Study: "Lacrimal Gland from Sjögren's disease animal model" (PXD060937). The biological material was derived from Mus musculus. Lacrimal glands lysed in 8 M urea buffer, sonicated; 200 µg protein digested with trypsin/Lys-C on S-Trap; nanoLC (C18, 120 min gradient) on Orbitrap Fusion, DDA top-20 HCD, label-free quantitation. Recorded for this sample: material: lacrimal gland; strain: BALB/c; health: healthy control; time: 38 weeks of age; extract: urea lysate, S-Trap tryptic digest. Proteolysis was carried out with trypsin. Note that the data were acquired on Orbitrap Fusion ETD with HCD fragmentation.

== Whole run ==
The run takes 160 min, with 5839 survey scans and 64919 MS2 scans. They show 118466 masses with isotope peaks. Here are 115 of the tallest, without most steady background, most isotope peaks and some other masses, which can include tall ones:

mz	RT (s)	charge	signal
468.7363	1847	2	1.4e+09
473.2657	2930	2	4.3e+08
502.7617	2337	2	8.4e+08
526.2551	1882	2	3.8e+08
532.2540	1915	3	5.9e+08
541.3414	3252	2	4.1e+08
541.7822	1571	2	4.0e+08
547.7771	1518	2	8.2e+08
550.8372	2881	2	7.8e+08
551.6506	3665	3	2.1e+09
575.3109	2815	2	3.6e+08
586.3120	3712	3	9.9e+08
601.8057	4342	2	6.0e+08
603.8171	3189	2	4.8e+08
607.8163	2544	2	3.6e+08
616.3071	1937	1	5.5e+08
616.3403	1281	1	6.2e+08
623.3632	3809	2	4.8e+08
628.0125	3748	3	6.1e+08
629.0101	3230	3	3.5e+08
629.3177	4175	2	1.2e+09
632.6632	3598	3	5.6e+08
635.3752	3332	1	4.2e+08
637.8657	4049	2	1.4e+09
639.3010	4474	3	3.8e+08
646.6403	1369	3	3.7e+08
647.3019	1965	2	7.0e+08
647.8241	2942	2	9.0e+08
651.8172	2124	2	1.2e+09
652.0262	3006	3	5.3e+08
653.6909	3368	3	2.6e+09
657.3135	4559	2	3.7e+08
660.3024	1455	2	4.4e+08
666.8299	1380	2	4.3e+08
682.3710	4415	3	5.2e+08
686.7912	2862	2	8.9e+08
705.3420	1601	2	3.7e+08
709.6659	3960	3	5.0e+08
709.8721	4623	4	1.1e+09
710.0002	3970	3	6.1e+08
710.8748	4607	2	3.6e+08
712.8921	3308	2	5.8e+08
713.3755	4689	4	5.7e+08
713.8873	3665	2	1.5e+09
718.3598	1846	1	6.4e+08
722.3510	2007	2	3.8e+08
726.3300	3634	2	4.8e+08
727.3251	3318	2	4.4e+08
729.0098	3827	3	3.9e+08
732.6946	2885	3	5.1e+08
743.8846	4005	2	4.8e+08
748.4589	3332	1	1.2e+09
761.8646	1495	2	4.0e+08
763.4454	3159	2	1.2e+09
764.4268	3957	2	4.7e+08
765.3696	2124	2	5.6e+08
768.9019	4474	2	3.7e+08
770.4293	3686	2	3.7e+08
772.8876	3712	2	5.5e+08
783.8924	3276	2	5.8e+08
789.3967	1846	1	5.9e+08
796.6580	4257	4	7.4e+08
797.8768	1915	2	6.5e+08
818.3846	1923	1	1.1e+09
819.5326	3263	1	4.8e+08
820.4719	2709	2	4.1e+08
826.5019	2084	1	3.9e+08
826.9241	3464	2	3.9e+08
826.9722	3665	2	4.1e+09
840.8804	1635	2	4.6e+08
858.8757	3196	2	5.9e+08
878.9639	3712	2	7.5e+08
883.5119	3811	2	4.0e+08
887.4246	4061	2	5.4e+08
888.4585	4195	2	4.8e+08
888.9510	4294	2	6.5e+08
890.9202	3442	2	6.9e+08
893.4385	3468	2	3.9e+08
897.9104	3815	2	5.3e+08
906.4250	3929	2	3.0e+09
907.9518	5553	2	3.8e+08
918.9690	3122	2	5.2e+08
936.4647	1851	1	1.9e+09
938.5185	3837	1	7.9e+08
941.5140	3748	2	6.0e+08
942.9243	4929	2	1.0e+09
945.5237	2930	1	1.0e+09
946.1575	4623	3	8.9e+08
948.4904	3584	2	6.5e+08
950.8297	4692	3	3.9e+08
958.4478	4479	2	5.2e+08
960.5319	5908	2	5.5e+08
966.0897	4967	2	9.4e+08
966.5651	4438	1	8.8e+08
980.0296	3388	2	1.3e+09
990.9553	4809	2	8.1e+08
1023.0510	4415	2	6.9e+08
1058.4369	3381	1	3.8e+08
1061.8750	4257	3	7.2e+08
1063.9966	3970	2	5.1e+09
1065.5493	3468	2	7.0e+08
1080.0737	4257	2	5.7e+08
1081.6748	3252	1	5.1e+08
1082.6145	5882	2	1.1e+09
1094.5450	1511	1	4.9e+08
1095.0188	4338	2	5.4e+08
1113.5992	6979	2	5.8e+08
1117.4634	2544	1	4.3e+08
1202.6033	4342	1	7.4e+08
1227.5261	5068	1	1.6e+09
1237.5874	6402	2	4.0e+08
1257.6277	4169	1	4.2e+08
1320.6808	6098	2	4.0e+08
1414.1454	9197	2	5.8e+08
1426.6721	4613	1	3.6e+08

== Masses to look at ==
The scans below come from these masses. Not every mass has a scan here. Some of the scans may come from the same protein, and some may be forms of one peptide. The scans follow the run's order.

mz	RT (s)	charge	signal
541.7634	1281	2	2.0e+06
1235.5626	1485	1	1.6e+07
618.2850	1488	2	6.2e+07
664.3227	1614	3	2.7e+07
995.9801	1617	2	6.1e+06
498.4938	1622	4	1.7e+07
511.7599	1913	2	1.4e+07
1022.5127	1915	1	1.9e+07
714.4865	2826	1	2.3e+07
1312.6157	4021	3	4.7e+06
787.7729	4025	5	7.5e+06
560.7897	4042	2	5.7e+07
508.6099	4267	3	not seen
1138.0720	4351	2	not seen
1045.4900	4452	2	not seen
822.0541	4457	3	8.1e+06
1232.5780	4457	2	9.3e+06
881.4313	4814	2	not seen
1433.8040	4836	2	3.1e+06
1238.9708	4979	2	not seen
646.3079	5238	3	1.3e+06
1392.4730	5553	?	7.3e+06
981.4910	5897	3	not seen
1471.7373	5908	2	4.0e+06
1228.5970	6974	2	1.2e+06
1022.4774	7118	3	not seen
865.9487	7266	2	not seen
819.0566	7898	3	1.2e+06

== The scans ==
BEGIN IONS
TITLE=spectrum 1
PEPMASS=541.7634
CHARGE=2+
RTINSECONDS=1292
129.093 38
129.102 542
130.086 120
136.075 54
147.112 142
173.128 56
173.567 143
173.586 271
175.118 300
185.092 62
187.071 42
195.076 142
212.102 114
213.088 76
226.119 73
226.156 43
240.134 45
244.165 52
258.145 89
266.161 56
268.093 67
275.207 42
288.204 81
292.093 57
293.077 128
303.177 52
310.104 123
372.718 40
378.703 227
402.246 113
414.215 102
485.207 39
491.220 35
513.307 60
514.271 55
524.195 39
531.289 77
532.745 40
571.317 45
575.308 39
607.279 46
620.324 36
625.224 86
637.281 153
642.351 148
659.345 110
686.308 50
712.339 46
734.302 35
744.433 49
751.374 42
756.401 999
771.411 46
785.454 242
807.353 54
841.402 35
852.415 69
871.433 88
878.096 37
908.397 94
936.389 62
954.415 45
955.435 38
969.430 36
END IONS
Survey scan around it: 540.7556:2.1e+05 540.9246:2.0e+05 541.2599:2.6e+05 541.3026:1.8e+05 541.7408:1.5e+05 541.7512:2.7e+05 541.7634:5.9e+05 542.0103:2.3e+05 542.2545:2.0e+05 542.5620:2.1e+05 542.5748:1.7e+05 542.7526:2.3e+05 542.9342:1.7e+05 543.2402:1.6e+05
ID: NPDPQEVQR
Confidence: very high
Matched peaks: 175.118: y1 | 195.076: b2-NH3 | 212.102: b2 | 303.177: y2 | 310.104: b3-NH3 | 378.703: y6++ | 402.246: y3 | 531.289: y4 | 659.345: y5 | 756.401: y6 | 871.433: y7 | 908.397: b8

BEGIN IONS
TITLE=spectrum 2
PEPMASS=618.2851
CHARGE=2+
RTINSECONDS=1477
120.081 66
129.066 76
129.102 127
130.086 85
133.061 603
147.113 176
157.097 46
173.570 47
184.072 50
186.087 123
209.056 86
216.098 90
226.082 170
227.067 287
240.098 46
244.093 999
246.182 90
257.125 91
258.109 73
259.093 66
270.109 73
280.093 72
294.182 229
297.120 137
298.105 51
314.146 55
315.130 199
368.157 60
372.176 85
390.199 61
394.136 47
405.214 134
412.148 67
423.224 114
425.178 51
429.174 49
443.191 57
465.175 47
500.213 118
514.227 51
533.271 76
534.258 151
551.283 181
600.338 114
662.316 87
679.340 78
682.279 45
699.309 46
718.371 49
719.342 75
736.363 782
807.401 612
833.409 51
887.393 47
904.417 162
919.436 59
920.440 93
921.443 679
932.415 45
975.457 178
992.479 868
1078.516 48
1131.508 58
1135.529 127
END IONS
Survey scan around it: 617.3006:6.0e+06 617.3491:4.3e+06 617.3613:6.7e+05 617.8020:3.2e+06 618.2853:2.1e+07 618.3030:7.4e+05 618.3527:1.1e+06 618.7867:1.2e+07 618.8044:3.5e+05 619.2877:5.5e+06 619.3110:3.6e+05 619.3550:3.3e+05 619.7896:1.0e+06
ID: DQANAGQQEFK
Confidence: very high
Matched peaks: 120.081: immonium F | 129.066: int. AG | 129.102: y1-H2O | 130.086: y1-NH3 | 147.113: y1 | 186.087: int. AN | 216.098: a2 | 226.082: b2-H2O | 227.067: b2-NH3 | 240.098: int. QE-H2O | 244.093: b2 | 257.125: int. QQ | 258.109: int. QE | 294.182: y2 | 297.120: b3-H2O | 298.105: b3-NH3 | 314.146: int. QAN | 315.130: b3 | 405.214: y3-H2O | 412.148: b4-NH3 | 423.224: y3 | 429.174: b4 | 443.191: int. GQQE | 500.213: b5 | 533.271: y4-H2O | 534.258: y4-NH3 | 551.283: y4 | 662.316: y5-NH3 | 679.340: y5 | 719.342: y6-NH3 | 736.363: y6 | 807.401: y7 | 904.417: y8-NH3 | 921.443: y8 | 975.457: y9-NH3 | 992.479: y9

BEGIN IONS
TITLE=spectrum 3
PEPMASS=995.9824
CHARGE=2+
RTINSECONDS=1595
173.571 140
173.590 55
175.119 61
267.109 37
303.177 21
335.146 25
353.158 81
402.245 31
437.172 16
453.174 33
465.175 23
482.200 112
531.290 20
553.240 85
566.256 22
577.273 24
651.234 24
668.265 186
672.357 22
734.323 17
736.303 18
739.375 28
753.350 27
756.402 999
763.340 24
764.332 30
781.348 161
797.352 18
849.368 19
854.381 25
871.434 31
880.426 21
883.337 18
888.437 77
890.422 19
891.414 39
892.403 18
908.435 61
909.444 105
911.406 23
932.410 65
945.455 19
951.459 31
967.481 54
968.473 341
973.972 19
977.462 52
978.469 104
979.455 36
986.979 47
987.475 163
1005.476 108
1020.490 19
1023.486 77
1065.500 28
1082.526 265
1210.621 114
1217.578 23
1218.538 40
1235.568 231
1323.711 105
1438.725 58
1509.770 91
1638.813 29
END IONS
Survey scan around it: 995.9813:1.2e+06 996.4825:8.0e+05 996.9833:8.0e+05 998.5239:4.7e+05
Compared with scan 1, the neutral mass is about 908.44 Da heavier. Shared peaks include scan 1's y1, y2, y3, y4, y6 and y7.
ID: TNHEADLKNPDPQEVQR
Confidence: very high
Matched peaks: 175.119: y1 | 267.109: int. HE | 303.177: y2 | 335.146: b3-H2O | 353.158: b3 | 402.245: y3 | 453.174: int. HEAD | 465.175: b4-NH3 | 482.200: b4 | 531.290: y4 | 553.240: b5 | 651.234: b6-NH3 | 668.265: b6 | 739.375: y6-NH3 | 753.350: a7 | 756.402: y6 | 763.340: b7-H2O | 764.332: b7-NH3 | 781.348: b7 | 871.434: y7 | 888.437: y15++ | 909.444: b8 | 945.455: y16++ | 951.459: y8-NH3 | 968.473: y8 | 986.979: p-H2O++ | 987.475: p-NH3++ | 1005.476: b9-H2O | 1023.486: b9 | 1065.500: y9-NH3 | 1082.526: y9 | 1210.621: y10 | 1218.538: b11-NH3 | 1235.568: b11 | 1323.711: y11 | 1438.725: y12 | 1509.770: y13 | 1638.813: y14

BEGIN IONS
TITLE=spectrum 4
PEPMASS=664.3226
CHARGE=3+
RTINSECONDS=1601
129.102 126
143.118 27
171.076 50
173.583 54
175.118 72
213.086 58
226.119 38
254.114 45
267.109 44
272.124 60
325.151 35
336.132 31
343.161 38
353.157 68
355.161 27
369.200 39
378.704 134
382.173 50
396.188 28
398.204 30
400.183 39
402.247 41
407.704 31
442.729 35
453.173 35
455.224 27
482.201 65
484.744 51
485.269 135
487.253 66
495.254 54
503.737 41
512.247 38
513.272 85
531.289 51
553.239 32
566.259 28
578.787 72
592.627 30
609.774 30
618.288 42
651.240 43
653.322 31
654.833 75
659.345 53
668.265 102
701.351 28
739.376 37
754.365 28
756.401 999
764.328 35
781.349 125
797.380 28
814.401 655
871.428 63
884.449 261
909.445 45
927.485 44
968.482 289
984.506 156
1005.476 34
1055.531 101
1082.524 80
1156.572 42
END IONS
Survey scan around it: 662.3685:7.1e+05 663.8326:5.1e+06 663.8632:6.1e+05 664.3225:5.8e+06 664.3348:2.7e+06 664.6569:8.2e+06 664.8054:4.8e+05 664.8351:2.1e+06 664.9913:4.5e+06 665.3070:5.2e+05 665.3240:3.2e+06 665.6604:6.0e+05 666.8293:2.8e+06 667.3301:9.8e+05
Same neutral mass as scan 3, at another charge and at about the same time. Recurring here: scan 3's b8, y1, y3, y4, y6, y7, y8 and y9.
ID: TNHEADLKNPDPQEVQR
Confidence: very high
Matched peaks: 175.118: y1 | 213.086: int. PD | 226.119: int. PQ | 267.109: int. HE | 336.132: b3-NH3 | 353.157: b3 | 355.161: int. PQE | 378.704: y6++ | 382.173: b7-H2O++ | 402.247: y3 | 453.173: int. HEAD | 455.224: b8++ | 482.201: b4 | 484.744: y8++ | 503.737: b9-NH3++ | 512.247: b9++ | 531.289: y4 | 553.239: b5 | 592.627: y15+++ | 609.774: b11-NH3++ | 618.288: b11++ | 651.240: b6-NH3 | 659.345: y5 | 668.265: b6 | 739.376: y6-NH3 | 756.401: y6 | 764.328: b7-NH3 | 781.349: b7 | 871.428: y7 | 909.445: b8 | 968.482: y8 | 1005.476: b9-H2O | 1082.524: y9

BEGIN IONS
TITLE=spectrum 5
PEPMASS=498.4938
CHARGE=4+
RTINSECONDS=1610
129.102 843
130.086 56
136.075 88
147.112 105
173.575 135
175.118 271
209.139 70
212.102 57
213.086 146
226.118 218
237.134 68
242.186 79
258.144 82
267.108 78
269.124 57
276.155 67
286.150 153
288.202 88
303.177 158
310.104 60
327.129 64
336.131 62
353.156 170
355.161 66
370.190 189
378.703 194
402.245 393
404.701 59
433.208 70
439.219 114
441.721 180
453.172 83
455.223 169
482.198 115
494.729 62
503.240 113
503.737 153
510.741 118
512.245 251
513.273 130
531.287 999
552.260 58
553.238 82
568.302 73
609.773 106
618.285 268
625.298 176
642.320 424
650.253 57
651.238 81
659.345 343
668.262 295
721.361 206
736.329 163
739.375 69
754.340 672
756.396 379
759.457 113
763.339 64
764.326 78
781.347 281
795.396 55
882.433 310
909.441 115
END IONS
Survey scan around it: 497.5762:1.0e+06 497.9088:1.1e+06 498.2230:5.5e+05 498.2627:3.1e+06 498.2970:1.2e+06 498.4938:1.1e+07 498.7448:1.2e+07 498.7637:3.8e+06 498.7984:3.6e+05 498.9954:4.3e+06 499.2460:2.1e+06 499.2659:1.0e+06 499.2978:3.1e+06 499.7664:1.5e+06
Same neutral mass as scan 4, in a different charge state and at about the same time. Shared peaks include that scan's b9++, b11++, y1, y3, y4, y5, y6 and y6++.
ID: TNHEADLKNPDPQEVQR
Confidence: very high
Matched peaks: 175.118: y1 | 212.102: int. NP | 213.086: int. PD | 226.118: int. PQ | 242.186: int. LK | 267.108: int. HE | 286.150: y2-NH3 | 303.177: y2 | 327.129: int. NPD | 336.131: b3-NH3 | 353.156: b3 | 355.161: int. PQE | 370.190: y6-NH3++ | 378.703: y6++ | 402.245: y3 | 453.172: int. HEAD | 455.223: b8++ | 482.198: b4 | 503.240: b9-H2O++ | 503.737: b9-NH3++ | 512.245: b9++ | 513.273: y4-H2O | 531.287: y4 | 552.260: b10-NH3++ | 553.238: b5 | 609.773: b11-NH3++ | 618.285: b11++ | 642.320: y5-NH3 | 650.253: b6-H2O | 651.238: b6-NH3 | 659.345: y5 | 668.262: b6 | 739.375: y6-NH3 | 756.396: y6 | 763.339: b7-H2O | 764.326: b7-NH3 | 781.347: b7 | 909.441: b8

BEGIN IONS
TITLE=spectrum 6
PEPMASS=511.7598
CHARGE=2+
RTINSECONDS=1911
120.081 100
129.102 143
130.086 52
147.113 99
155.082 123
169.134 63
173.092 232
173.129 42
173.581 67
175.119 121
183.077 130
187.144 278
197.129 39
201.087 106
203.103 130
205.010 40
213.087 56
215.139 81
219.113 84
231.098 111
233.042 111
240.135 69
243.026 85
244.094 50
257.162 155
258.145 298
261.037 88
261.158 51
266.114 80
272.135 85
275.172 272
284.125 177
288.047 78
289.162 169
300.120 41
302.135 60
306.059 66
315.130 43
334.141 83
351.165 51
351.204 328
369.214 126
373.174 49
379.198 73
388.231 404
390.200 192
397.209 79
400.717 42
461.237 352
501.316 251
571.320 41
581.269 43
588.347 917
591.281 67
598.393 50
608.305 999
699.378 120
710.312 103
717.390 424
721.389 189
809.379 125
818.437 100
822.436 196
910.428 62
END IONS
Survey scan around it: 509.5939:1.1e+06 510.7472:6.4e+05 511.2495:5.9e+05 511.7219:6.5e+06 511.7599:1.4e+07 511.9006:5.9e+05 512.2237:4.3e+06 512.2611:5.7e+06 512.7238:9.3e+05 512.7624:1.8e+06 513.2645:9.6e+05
ID: EATIFADQK
Confidence: very high
Matched peaks: 120.081: immonium F | 129.102: y1-H2O | 130.086: y1-NH3 | 147.113: y1 | 173.092: a2 | 183.077: b2-H2O | 201.087: b2 | 257.162: y2-H2O | 258.145: y2-NH3 | 275.172: y2 | 284.125: b3-H2O | 302.135: b3 | 315.130: int. ADQ | 334.141: int. FAD | 373.174: y3-NH3 | 390.200: y3 | 397.209: b4-H2O | 461.237: y4 | 591.281: y5-NH3 | 608.305: y5 | 721.389: y6 | 822.436: y7

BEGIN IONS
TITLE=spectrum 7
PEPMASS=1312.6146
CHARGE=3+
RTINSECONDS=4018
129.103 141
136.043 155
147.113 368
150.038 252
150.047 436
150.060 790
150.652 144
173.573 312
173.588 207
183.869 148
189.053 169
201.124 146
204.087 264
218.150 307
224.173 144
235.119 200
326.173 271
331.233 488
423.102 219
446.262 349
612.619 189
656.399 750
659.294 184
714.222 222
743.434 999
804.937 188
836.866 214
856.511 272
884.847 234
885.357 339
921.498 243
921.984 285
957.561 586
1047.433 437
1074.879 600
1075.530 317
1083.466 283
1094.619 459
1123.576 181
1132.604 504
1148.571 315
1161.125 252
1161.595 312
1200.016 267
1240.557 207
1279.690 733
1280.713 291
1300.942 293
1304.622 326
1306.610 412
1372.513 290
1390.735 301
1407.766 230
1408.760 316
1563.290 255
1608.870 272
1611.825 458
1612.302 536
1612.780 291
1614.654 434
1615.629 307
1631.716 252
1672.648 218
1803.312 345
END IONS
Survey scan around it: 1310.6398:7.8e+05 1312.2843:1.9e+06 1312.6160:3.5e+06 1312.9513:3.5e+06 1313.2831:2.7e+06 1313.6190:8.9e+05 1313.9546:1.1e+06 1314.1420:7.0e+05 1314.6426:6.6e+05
ID: C(mmts)SDAAGYPHATHDLEGPPLDAYSIQGQHTISPLDLAK at M+1
Confidence: low
Other contenders: C(mmts)SDAAGYPHATHDLEGPPLDAYSIQ(deam)GQHTISPLDLAK - very low
Matched peaks (top candidate): 129.103: y1-H2O | 147.113: y1 | 201.124: y2-NH3 | 218.150: y2 | 235.119: int. PH | 326.173: int. PLD | 331.233: y3 | 423.102: b4 | 446.262: y4 | 656.399: y6 | 659.294: int. PHATHD | 714.222: b7 | 743.434: y7 | 856.511: y8 | 884.847: b17++ | 921.498: y17++ | 957.561: y9 | 1047.433: b20++ | 1094.619: y10 | 1123.576: y21-H2O++ | 1132.604: y21++ | 1161.125: y22++ | 1279.690: y12 | 1306.610: p-NH3+++ | 1372.513: b13 | 1390.735: y13-NH3 | 1407.766: y13 | 1408.760: y13 M+1 | 1614.654: b15 | 1631.716: b31-NH3++

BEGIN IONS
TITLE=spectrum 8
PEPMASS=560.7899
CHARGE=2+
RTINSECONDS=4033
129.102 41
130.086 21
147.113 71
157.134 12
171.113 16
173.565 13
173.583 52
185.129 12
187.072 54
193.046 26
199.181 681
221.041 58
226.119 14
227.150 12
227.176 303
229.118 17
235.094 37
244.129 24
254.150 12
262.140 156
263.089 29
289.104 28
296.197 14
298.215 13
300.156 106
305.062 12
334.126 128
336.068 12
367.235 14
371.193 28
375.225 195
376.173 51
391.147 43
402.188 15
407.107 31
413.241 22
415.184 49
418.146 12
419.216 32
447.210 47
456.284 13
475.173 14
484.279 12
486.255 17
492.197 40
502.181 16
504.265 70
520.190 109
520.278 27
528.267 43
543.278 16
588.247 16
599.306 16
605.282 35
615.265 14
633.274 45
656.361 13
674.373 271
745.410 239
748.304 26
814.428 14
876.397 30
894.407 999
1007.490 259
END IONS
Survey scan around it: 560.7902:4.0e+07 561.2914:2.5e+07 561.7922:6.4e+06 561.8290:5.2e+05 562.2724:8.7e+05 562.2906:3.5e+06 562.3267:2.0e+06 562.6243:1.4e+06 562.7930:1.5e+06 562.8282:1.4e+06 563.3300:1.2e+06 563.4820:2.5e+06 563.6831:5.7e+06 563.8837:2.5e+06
ID: ILC(mmts)ALGELDK
Confidence: very high
Matched peaks: 129.102: y1-H2O | 130.086: y1-NH3 | 147.113: y1 | 157.134: int. AL-CO | 171.113: int. LG | 185.129: int. AL | 187.072: int. GE | 193.046: int. C(mmts)A-CO | 199.181: a2 | 221.041: int. C(mmts)A | 227.176: b2 | 229.118: int. LD | 235.094: int. LC(mmts)-CO | 244.129: y2-H2O | 262.140: y2 | 263.089: int. LC(mmts) | 300.156: int. LGE | 334.126: int. LC(mmts)A | 371.193: int. ALGE | 375.225: y3 | 376.173: b3 | 391.147: int. C(mmts)ALG | 413.241: int. LGEL | 415.184: int. GELD | 419.216: a4 | 447.210: b4 | 486.255: y4-H2O | 504.265: y4 | 543.278: y5-H2O | 599.306: b6-H2O | 656.361: y6-H2O | 674.373: y6 | 745.410: y7 | 876.397: y8-H2O | 894.407: y8 | 1007.490: y9

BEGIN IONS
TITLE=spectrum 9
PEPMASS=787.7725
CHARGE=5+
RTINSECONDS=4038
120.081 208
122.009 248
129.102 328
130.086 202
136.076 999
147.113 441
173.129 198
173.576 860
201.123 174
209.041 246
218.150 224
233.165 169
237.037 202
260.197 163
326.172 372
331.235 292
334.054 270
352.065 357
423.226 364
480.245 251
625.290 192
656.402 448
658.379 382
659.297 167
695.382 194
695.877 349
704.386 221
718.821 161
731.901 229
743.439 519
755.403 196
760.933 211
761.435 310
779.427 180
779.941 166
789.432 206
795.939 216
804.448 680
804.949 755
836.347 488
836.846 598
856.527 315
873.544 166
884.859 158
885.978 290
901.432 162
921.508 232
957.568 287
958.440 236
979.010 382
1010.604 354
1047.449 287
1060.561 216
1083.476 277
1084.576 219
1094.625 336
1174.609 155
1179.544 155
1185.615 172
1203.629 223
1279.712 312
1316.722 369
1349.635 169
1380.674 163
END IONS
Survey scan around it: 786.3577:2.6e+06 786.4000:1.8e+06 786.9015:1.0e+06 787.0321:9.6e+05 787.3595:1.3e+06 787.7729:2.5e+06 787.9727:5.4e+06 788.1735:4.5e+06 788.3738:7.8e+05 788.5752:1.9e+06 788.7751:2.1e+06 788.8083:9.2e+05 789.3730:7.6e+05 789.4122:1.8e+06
ID: C(mmts)SDAAGYPHATHDLEGPPLDAYSIQGQHTISPLDLAK
Confidence: very high
Matched peaks: 122.009: a1 | 129.102: y1-H2O | 130.086: y1-NH3 | 136.076: immonium Y | 147.113: y1 | 201.123: y2-NH3 | 209.041: a2 | 218.150: y2 | 237.037: b2 | 326.172: int. PLD | 331.235: y3 | 334.054: b3-H2O | 352.065: b3 | 423.226: int. PPLD | 656.402: y6 | 659.297: int. PHATHD | 695.382: y13-H2O++ | 695.877: y13-NH3++ | 704.386: y13++ | 743.439: y7 | 755.403: y21+++ | 760.933: y14++ | 761.435: y14++ M+1 | 795.939: y15-NH3++ | 804.448: y15++ | 804.949: y15++ M+1 | 836.347: b16++ | 836.846: b16++ M+1 | 856.527: y8 | 884.859: b17++ | 885.978: y16++ | 921.508: y17++ | 957.568: y9 | 979.010: y18++ | 1047.449: b20++ | 1094.625: y10 | 1279.712: y12

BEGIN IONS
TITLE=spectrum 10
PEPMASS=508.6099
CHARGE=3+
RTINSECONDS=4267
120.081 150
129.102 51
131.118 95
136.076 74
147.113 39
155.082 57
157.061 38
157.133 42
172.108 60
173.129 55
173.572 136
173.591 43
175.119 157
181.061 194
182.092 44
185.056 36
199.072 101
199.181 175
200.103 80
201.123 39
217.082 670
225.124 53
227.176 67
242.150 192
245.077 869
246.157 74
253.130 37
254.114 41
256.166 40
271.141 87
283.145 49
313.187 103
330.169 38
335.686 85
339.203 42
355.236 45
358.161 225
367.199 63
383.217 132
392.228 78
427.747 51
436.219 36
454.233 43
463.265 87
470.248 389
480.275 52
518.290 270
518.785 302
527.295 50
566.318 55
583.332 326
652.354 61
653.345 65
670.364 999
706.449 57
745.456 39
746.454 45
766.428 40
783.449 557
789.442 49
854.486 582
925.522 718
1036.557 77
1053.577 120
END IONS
ID: DELLQAALSLSHAR
Confidence: very high
Matched peaks: 172.108: int. QA-CO | 173.129: int. LS-CO | 175.119: y1 | 199.181: int. LL-CO | 200.103: int. QA | 201.123: int. LS | 217.082: a2 | 227.176: int. LL | 242.150: int. LQ | 245.077: b2 | 246.157: y2 | 256.166: int. AAL | 271.141: int. QAA | 313.187: int. LQA | 330.169: a3 | 335.686: y6++ | 355.236: int. LLQ | 358.161: b3 | 383.217: y3 | 392.228: y7++ | 427.747: y8++ | 463.265: y9++ | 470.248: y4 | 518.290: y10-H2O++ | 518.785: y10-NH3++ | 527.295: y10++ | 583.332: y5 | 652.354: y6-H2O | 670.364: y6 | 766.428: y7-NH3 | 783.449: y7 | 854.486: y8 | 925.522: y9 | 1053.577: y10

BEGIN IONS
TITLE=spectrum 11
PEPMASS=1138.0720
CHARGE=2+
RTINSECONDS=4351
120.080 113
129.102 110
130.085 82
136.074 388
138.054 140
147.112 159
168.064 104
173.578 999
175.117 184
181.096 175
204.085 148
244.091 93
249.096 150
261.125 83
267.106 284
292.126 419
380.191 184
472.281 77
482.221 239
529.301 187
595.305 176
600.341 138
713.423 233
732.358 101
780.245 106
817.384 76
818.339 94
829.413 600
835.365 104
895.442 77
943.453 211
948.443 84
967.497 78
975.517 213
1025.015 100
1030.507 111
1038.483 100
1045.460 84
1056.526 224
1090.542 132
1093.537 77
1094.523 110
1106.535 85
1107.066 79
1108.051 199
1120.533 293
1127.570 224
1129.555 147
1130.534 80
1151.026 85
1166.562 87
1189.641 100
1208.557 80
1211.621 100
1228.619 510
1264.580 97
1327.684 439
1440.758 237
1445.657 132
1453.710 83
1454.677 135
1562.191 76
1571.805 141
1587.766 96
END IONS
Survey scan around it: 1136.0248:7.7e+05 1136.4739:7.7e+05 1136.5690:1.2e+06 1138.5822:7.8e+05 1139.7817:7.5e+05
ID: LM(ox)NESLMLVTALNPHIGYDK
Confidence: very high
Matched peaks: 129.102: y1-H2O | 130.085: y1-NH3 | 136.074: immonium Y | 147.112: y1 | 244.091: int. NE | 261.125: b2 | 482.221: y4 | 595.305: y5 | 732.358: y6 | 818.339: b7-NH3 | 829.413: y7 | 835.365: b7 | 943.453: y8 | 948.443: b8 | 1056.526: y9 | 1127.570: y10 | 1129.555: p-NH3++ | 1130.534: b10-H2O | 1228.619: y11 | 1327.684: y12 | 1440.758: y13 | 1571.805: y14

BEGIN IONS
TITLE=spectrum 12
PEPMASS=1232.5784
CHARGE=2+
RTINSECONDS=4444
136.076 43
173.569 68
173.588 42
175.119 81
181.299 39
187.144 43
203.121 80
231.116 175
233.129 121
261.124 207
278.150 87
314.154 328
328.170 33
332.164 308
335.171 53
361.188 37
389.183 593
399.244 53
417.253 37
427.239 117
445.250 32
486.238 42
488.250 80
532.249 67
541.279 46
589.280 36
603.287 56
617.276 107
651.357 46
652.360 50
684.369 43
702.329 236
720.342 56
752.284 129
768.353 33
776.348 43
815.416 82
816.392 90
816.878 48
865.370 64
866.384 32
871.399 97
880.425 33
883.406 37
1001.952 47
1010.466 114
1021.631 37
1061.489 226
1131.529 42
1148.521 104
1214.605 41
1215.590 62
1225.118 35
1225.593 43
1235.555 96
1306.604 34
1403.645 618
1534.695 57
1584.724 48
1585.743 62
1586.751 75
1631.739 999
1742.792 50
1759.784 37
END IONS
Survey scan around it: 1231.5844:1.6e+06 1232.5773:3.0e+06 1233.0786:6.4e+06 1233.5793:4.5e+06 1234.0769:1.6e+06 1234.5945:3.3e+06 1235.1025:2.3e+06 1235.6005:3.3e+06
ID: VMTIPYQPMPASSPVIC(mmts)AGGQDR
Confidence: very high
Matched peaks: 136.076: immonium Y | 175.119: y1 | 203.121: a2 | 231.116: b2 | 233.129: int. PY-CO | 261.124: int. PY | 314.154: b3-H2O | 332.164: b3 | 389.183: int. PYQ | 417.253: a4 | 427.239: b4-H2O | 445.250: b4 | 486.238: int. PYQP | 532.249: y5 | 603.287: y6 | 617.276: int. PYQPM | 702.329: y14++ | 752.284: y7 | 815.416: b7-H2O | 816.392: b7-NH3 | 865.370: y8 | 871.399: y17-H2O++ | 1001.952: y19-NH3++ | 1010.466: y19++ | 1061.489: y10 | 1148.521: y11 | 1235.555: y12 | 1306.604: y13 | 1534.695: y15 | 1631.739: y16 | 1759.784: y17

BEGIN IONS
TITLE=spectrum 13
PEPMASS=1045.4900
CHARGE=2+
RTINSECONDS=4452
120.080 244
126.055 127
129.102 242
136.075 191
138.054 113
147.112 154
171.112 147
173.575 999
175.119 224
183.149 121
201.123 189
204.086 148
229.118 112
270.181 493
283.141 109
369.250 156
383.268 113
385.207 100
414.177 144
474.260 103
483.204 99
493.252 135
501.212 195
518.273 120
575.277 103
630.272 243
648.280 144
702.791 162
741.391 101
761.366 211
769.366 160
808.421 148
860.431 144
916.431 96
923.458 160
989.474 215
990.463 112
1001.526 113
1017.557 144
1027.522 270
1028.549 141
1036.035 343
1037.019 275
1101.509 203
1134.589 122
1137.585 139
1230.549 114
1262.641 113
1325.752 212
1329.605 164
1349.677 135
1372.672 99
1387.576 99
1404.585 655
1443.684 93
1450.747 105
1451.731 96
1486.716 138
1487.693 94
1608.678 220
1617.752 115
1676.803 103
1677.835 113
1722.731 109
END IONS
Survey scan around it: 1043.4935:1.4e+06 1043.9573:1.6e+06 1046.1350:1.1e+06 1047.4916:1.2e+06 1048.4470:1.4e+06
ID: (ac)-AYHSFLVEPISC(mmts)HAWNK
Confidence: high
Matched peaks: 120.080: immonium F | 129.102: y1-H2O | 136.075: immonium Y | 147.112: y1 | 414.177: b3 | 483.204: b4-H2O | 501.212: b4 | 518.273: y4 | 630.272: b5-H2O | 648.280: b5 | 761.366: b6 | 860.431: b7 | 989.474: b8 | 1101.509: y9 | 1230.549: y10 | 1329.605: y11 | 1676.803: y14

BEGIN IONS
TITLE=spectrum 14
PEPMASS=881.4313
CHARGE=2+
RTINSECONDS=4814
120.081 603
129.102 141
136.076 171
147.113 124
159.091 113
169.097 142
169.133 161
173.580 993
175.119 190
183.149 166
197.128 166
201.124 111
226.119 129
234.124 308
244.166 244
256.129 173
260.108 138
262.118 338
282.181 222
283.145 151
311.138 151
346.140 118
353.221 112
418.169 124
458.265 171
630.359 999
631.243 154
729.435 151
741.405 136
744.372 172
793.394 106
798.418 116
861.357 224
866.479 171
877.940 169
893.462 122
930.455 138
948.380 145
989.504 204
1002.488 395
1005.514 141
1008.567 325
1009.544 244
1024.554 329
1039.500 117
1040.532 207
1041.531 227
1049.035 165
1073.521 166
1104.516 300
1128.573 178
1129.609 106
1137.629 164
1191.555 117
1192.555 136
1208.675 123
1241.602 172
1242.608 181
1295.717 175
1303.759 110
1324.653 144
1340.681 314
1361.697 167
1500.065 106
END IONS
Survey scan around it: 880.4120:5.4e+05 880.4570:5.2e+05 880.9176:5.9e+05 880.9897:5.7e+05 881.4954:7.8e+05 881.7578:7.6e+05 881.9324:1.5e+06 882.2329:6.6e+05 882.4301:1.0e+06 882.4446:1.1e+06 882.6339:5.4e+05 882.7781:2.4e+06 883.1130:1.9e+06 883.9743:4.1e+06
ID: APLAFASPPGC(mmts)MVMVPK
Confidence: high
Matched peaks: 120.081: immonium F | 129.102: y1-H2O | 147.113: y1 | 169.097: b2 | 244.166: y2 | 282.181: b3 | 353.221: b4 | 1104.516: y10 | 1191.555: y11 | 1192.555: y11 M+1

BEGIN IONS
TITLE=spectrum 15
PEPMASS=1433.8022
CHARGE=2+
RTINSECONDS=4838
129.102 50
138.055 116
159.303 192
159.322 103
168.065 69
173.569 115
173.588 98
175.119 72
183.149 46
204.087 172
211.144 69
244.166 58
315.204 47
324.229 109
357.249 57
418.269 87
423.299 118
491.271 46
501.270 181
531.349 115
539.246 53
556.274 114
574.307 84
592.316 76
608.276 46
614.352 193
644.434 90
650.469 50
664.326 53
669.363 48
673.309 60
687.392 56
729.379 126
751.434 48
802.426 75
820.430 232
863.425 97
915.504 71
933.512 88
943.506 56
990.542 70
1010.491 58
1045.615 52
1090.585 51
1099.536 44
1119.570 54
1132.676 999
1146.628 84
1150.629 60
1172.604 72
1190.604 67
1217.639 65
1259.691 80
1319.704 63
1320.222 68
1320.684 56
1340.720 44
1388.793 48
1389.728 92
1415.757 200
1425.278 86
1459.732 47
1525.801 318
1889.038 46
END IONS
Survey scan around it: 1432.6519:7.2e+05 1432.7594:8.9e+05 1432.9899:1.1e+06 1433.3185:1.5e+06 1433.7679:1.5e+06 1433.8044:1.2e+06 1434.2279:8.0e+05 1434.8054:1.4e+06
ID: KVPILVAQEGDSLQQLNDSSVIISALK at M+1
Confidence: high
Matched peaks: 129.102: y1-H2O | 211.144: b2-NH3 | 418.269: y4 | 531.349: y5 | 644.434: y6 | 650.469: b6 | 1146.628: y11 | 1150.629: b11 | 1259.691: b24-NH3++ | 1319.704: y25++

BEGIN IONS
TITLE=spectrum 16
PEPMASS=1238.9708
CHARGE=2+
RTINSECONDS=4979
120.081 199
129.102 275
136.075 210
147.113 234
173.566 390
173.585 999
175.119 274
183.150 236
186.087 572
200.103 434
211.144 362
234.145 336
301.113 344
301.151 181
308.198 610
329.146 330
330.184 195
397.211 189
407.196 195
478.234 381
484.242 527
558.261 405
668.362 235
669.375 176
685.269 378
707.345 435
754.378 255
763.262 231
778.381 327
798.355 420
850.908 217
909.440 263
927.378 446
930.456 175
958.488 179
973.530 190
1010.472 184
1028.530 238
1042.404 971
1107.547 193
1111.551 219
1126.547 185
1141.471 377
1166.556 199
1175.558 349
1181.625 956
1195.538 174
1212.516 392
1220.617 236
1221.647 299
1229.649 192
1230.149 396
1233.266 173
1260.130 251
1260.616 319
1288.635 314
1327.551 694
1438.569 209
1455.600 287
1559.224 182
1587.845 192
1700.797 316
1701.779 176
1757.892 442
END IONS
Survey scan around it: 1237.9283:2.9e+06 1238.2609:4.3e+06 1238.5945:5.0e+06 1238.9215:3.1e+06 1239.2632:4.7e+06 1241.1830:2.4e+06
ID: NADMSEDMQQDAVDC(mmts)ATQAMEK
Confidence: very high
Matched peaks: 129.102: y1-H2O | 147.113: y1 | 186.087: b2 | 301.113: b3 | 301.151: int. ATQ | 407.196: y3 | 478.234: y4 | 707.345: y6 | 763.262: b7 | 778.381: y7 | 927.378: y8 | 1042.404: y9 | 1141.471: y10 | 1212.516: y11 | 1327.551: y12 | 1438.569: y13-NH3 | 1455.600: y13

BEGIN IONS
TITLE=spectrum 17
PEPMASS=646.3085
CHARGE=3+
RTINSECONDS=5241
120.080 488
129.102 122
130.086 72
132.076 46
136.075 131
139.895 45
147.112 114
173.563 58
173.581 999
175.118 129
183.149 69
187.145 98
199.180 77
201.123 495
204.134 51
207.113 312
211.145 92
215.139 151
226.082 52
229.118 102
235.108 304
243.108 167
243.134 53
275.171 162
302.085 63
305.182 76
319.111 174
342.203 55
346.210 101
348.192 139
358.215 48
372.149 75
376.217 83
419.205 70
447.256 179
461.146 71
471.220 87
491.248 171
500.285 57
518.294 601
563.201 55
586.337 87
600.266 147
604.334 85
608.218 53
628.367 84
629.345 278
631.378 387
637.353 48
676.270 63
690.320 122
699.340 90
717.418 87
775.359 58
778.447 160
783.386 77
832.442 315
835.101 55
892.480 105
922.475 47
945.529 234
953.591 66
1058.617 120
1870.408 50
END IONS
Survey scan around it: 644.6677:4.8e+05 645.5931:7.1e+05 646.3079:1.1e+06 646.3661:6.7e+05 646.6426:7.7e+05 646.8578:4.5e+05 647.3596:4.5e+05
ID: unknown

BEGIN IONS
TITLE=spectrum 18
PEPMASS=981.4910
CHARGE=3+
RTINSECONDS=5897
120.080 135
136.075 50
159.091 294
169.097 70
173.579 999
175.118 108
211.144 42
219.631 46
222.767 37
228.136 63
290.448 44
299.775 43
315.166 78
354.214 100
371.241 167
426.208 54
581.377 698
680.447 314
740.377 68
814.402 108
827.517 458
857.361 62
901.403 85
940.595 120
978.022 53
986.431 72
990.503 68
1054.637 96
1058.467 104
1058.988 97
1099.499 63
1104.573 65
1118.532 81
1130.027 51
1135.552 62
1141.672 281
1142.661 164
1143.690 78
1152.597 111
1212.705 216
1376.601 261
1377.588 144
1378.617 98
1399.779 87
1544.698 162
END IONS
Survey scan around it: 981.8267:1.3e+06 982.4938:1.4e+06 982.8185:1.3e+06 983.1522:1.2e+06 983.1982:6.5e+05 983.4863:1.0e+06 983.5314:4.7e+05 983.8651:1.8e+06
ID: APSDSGPGTSFLGSDPAWASNLFVPLPVR
Confidence: high
Matched peaks: 120.080: immonium F | 159.091: immonium W | 169.097: b2 | 175.118: y1 | 211.144: int. PL | 228.136: a3 | 315.166: int. SNL | 354.214: y3-NH3 | 371.241: y3 | 581.377: y5 | 680.447: y6 | 827.517: y7 | 857.361: b10 | 940.595: y8 | 986.431: b11-H2O | 1054.637: y9 | 1099.499: b12-H2O | 1141.672: y10 | 1212.705: y11 | 1376.601: b15 | 1544.698: b17

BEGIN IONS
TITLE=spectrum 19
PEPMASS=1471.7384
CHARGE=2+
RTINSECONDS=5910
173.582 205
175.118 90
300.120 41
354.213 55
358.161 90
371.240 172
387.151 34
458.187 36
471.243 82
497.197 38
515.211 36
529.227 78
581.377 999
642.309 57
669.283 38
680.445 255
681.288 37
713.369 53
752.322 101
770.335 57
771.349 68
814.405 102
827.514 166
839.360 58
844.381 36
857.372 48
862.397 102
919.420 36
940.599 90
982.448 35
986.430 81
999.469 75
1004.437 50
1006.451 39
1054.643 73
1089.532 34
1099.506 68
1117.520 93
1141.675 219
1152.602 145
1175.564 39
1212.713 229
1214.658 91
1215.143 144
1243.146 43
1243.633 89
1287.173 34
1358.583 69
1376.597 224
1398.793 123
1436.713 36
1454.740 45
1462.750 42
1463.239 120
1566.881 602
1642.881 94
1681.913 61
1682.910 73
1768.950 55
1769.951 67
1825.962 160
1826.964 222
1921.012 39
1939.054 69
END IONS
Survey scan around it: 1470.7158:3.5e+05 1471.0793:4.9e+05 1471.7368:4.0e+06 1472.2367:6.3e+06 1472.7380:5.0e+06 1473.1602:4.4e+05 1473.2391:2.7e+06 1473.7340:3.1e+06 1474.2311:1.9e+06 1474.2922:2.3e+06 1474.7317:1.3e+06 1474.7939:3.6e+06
Same neutral mass as scan 18, at another charge and at about the same time. Shared peaks include that scan's y3, y5, y6, y7, y8, y9, y10 and y11.
ID: APSDSGPGTSFLGSDPAWASNLFVPLPVR
Confidence: very high
Matched peaks: 175.118: y1 | 300.120: int. PSD | 354.213: y3-NH3 | 371.240: y3 | 387.151: int. PSDS | 458.187: b5 | 497.197: b6-H2O | 515.211: b6 | 581.377: y5 | 669.283: b8 | 680.445: y6 | 752.322: b9-H2O | 770.335: b9 | 827.514: y7 | 839.360: b10-H2O | 857.372: b10 | 940.599: y8 | 986.430: b11-H2O | 1004.437: b11 | 1054.643: y9 | 1099.506: b12-H2O | 1117.520: b12 | 1141.675: y10 | 1212.713: y11 | 1243.146: y24++ | 1358.583: b15-H2O | 1376.597: b15 | 1398.793: y12 | 1462.750: p-H2O++ | 1463.239: p-NH3++ | 1566.881: y14 | 1681.913: y15 | 1682.910: y15 M+1 | 1768.950: y16 | 1769.951: y16 M+1 | 1825.962: y17 | 1826.964: y17 M+1 | 1939.054: y18

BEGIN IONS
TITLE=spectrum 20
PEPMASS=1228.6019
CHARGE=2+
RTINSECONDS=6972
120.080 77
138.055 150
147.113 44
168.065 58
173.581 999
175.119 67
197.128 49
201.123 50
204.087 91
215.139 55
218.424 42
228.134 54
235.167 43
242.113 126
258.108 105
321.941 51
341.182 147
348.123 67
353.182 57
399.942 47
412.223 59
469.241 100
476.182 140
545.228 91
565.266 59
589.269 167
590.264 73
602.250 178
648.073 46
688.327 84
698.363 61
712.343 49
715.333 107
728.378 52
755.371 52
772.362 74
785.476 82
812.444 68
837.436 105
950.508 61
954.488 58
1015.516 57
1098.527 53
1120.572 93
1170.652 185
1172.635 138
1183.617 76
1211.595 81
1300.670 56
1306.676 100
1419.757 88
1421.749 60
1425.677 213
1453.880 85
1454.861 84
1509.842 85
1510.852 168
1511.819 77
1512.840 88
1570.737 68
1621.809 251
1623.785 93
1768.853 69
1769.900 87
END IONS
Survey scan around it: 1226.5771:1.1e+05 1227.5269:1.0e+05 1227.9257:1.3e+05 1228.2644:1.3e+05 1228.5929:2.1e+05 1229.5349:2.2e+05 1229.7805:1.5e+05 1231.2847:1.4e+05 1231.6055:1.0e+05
ID: SMEQIVFPVPAIC(mmts)QFLTEETK
Confidence: high
Matched peaks: 120.080: immonium F | 147.113: y1 | 348.123: b3 | 476.182: b4 | 589.269: b5 | 590.264: y5-NH3 | 688.327: b6 | 1425.677: y12 | 1621.809: y14 | 1768.853: y15

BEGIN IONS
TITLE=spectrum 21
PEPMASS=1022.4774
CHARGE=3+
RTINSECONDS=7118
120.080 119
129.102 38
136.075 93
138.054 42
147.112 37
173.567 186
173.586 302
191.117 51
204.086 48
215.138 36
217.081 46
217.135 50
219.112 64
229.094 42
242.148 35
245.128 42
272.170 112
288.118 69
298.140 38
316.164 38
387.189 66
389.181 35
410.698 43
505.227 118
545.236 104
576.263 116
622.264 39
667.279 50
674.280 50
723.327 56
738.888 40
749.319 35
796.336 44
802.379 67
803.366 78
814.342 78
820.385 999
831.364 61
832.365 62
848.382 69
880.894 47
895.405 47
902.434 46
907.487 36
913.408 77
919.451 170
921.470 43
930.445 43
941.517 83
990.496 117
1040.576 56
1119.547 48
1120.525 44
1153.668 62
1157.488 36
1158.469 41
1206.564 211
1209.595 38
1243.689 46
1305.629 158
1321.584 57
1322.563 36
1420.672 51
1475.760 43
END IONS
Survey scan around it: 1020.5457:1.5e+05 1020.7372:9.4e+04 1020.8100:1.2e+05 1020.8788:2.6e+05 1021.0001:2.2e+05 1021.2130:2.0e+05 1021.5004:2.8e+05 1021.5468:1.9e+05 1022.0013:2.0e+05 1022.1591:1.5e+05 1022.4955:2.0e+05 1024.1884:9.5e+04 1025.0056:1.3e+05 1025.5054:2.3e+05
ID: FASTMEFVEDYLNNVVSEAVPFANDEK
Confidence: very high
Matched peaks: 120.080: immonium F | 129.102: y1-H2O | 136.075: immonium Y | 147.112: y1 | 191.117: a2 | 217.081: int. SE | 217.135: int. PF-CO | 219.112: b2 | 229.094: int. NN | 245.128: int. PF | 288.118: int. SEA | 316.164: int. PFA | 387.189: int. VSEA | 389.181: b4-H2O | 410.698: y7++ | 505.227: y4 | 545.236: int. PFAND | 576.263: y5 | 667.279: b6 | 674.280: int. PFANDE | 723.327: y6 | 796.336: b7-H2O | 802.379: y7-H2O | 803.366: y7-NH3 | 814.342: b7 | 820.385: y7 | 895.405: b8-H2O | 902.434: y8-NH3 | 913.408: b8 | 919.451: y8 | 990.496: y9 | 1119.547: y10 | 1157.488: b10 | 1206.564: y11 | 1305.629: y12 | 1321.584: y23-NH3++

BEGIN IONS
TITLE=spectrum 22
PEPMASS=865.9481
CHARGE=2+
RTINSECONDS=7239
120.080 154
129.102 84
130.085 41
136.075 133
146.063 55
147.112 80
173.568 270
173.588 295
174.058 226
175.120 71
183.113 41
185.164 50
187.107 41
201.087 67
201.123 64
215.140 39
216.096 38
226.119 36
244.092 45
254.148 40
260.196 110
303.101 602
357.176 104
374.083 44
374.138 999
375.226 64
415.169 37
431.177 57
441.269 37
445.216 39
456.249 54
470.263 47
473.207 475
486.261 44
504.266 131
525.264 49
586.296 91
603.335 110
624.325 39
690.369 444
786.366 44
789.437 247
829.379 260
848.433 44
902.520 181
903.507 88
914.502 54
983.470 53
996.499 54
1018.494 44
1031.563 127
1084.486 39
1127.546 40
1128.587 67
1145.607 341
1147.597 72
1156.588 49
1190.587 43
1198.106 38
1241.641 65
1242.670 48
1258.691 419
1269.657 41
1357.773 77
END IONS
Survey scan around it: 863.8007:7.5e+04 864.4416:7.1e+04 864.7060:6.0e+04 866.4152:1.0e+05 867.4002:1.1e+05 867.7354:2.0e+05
ID: (ac)-MEAVLNELVSVEDLK
Confidence: very high
Matched peaks: 129.102: y1-H2O | 130.085: y1-NH3 | 146.063: a1 | 147.112: y1 | 174.058: b1 | 187.107: int. VS | 201.087: int. EA | 216.096: int. NE-CO | 244.092: int. NE | 260.196: y2 | 303.101: b2 | 357.176: int. LNE | 374.138: b3 | 375.226: y3 | 431.177: int. SVED | 445.216: a4 | 456.249: int. VLNE | 470.263: int. LNEL | 473.207: b4 | 486.261: y4-H2O | 504.266: y4 | 586.296: b5 | 603.335: y5 | 690.369: y6 | 789.437: y7 | 829.379: b7 | 902.520: y8 | 1031.563: y9 | 1128.587: y10-NH3 | 1145.607: y10 | 1258.691: y11

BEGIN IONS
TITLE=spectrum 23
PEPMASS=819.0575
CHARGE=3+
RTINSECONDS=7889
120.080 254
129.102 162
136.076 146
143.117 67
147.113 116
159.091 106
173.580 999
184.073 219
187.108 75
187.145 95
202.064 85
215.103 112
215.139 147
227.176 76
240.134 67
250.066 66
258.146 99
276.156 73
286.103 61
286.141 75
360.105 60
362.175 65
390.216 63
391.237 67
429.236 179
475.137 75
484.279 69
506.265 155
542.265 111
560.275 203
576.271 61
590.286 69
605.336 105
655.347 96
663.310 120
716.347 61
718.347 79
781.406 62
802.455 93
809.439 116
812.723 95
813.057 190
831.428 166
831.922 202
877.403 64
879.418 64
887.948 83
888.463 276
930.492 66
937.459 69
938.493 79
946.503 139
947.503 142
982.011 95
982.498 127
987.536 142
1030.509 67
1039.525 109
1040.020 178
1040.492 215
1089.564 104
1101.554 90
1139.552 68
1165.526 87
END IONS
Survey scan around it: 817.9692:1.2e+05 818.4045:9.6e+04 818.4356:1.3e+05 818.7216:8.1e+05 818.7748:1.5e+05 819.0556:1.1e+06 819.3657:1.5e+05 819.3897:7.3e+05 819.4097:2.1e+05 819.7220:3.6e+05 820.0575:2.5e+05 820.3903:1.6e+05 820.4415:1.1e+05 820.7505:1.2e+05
ID: LLGDASVSFTDNC(mmts)VVGIQANTER
Confidence: high
Other contenders: QC(mmts)VDSTLTEEDKIHATTFIEK at M+1 - very low
Matched peaks (top candidate): 120.080: immonium F | 227.176: b2 | 590.286: y5 | 718.347: y6 | 813.057: p-H2O+++ | 831.428: y7 | 888.463: y8 | 987.536: y9

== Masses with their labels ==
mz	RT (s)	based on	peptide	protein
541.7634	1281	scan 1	NPDPQEVQR	Esp1
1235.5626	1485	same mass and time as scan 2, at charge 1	DQANAGQQEFK	Esp1
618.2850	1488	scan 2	DQANAGQQEFK	Esp1
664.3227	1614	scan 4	TNHEADLKNPDPQEVQR	Esp1
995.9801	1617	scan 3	TNHEADLKNPDPQEVQR	Esp1
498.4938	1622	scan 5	TNHEADLKNPDPQEVQR	Esp1
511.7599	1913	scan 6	EATIFADQK	Esp1
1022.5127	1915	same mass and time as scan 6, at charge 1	EATIFADQK	Esp1
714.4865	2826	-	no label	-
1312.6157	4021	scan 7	C(mmts)SDAAGYPHATHDLEGPPLDAYSIQGQHTISPLDLAK at M+1 (uncertain)	Pcbp1, if the peptide is right
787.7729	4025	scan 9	C(mmts)SDAAGYPHATHDLEGPPLDAYSIQGQHTISPLDLAK	Pcbp1
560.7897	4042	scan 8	ILC(mmts)ALGELDK	Esp1
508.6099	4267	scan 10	DELLQAALSLSHAR	Dglucy
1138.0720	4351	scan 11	LM(ox)NESLMLVTALNPHIGYDK	Fh
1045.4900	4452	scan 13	(ac)-AYHSFLVEPISC(mmts)HAWNK	Arpc1b
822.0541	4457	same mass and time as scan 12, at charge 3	VMTIPYQPMPASSPVIC(mmts)AGGQDR	Pcbp1
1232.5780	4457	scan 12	VMTIPYQPMPASSPVIC(mmts)AGGQDR	Pcbp1
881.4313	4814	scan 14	APLAFASPPGC(mmts)MVMVPK	Dglucy
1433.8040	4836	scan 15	KVPILVAQEGDSLQQLNDSSVIISALK at M+1	Ptges2
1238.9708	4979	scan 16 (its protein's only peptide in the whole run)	NADMSEDMQQDAVDC(mmts)ATQAMEK	Dynll2 (rests on one peptide)
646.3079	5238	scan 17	no label	-
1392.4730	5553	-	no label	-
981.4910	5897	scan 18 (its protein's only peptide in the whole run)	APSDSGPGTSFLGSDPAWASNLFVPLPVR	Phyhd1 (rests on one peptide)
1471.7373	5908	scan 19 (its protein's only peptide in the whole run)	APSDSGPGTSFLGSDPAWASNLFVPLPVR	Phyhd1 (rests on one peptide)
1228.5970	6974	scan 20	SMEQIVFPVPAIC(mmts)QFLTEETK	Itpr3
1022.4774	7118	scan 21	FASTMEFVEDYLNNVVSEAVPFANDEK	Itpr3
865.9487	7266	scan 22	(ac)-MEAVLNELVSVEDLK	Fis1
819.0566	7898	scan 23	LLGDASVSFTDNC(mmts)VVGIQANTER	Fh

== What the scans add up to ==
- Scans 1, 2, 3, 4, 5, 6 and 8: 5 peptides of Exocrine gland-secreted peptide 1 (Esp1, Q3LHH8). These scans cover residues 31-56, 61-70 and 74-84 of its 102 residues.
- Scans 9 and 12: 2 peptides of Poly(rC)-binding protein 1 (Pcbp1, P60335). These scans cover residues 178-237 of its 356 residues. Scan 7 may belong here too.
- Scans 10 and 14: 2 peptides of D-glutamate cyclase, mitochondrial (Dglucy, Q8BH86). These scans cover residues 242-258 and 319-332 of its 617 residues.
- Scans 11 and 23: 2 peptides of Fumarate hydratase, mitochondrial (Fh, P97807). These scans cover residues 419-441 and 445-464 of its 507 residues.
- Scans 20 and 21: 2 peptides of Inositol 1,4,5-trisphosphate-gated calcium channel ITPR3 (Itpr3, P70227). These scans cover residues 830-856 and 2131-2151 of its 2670 residues.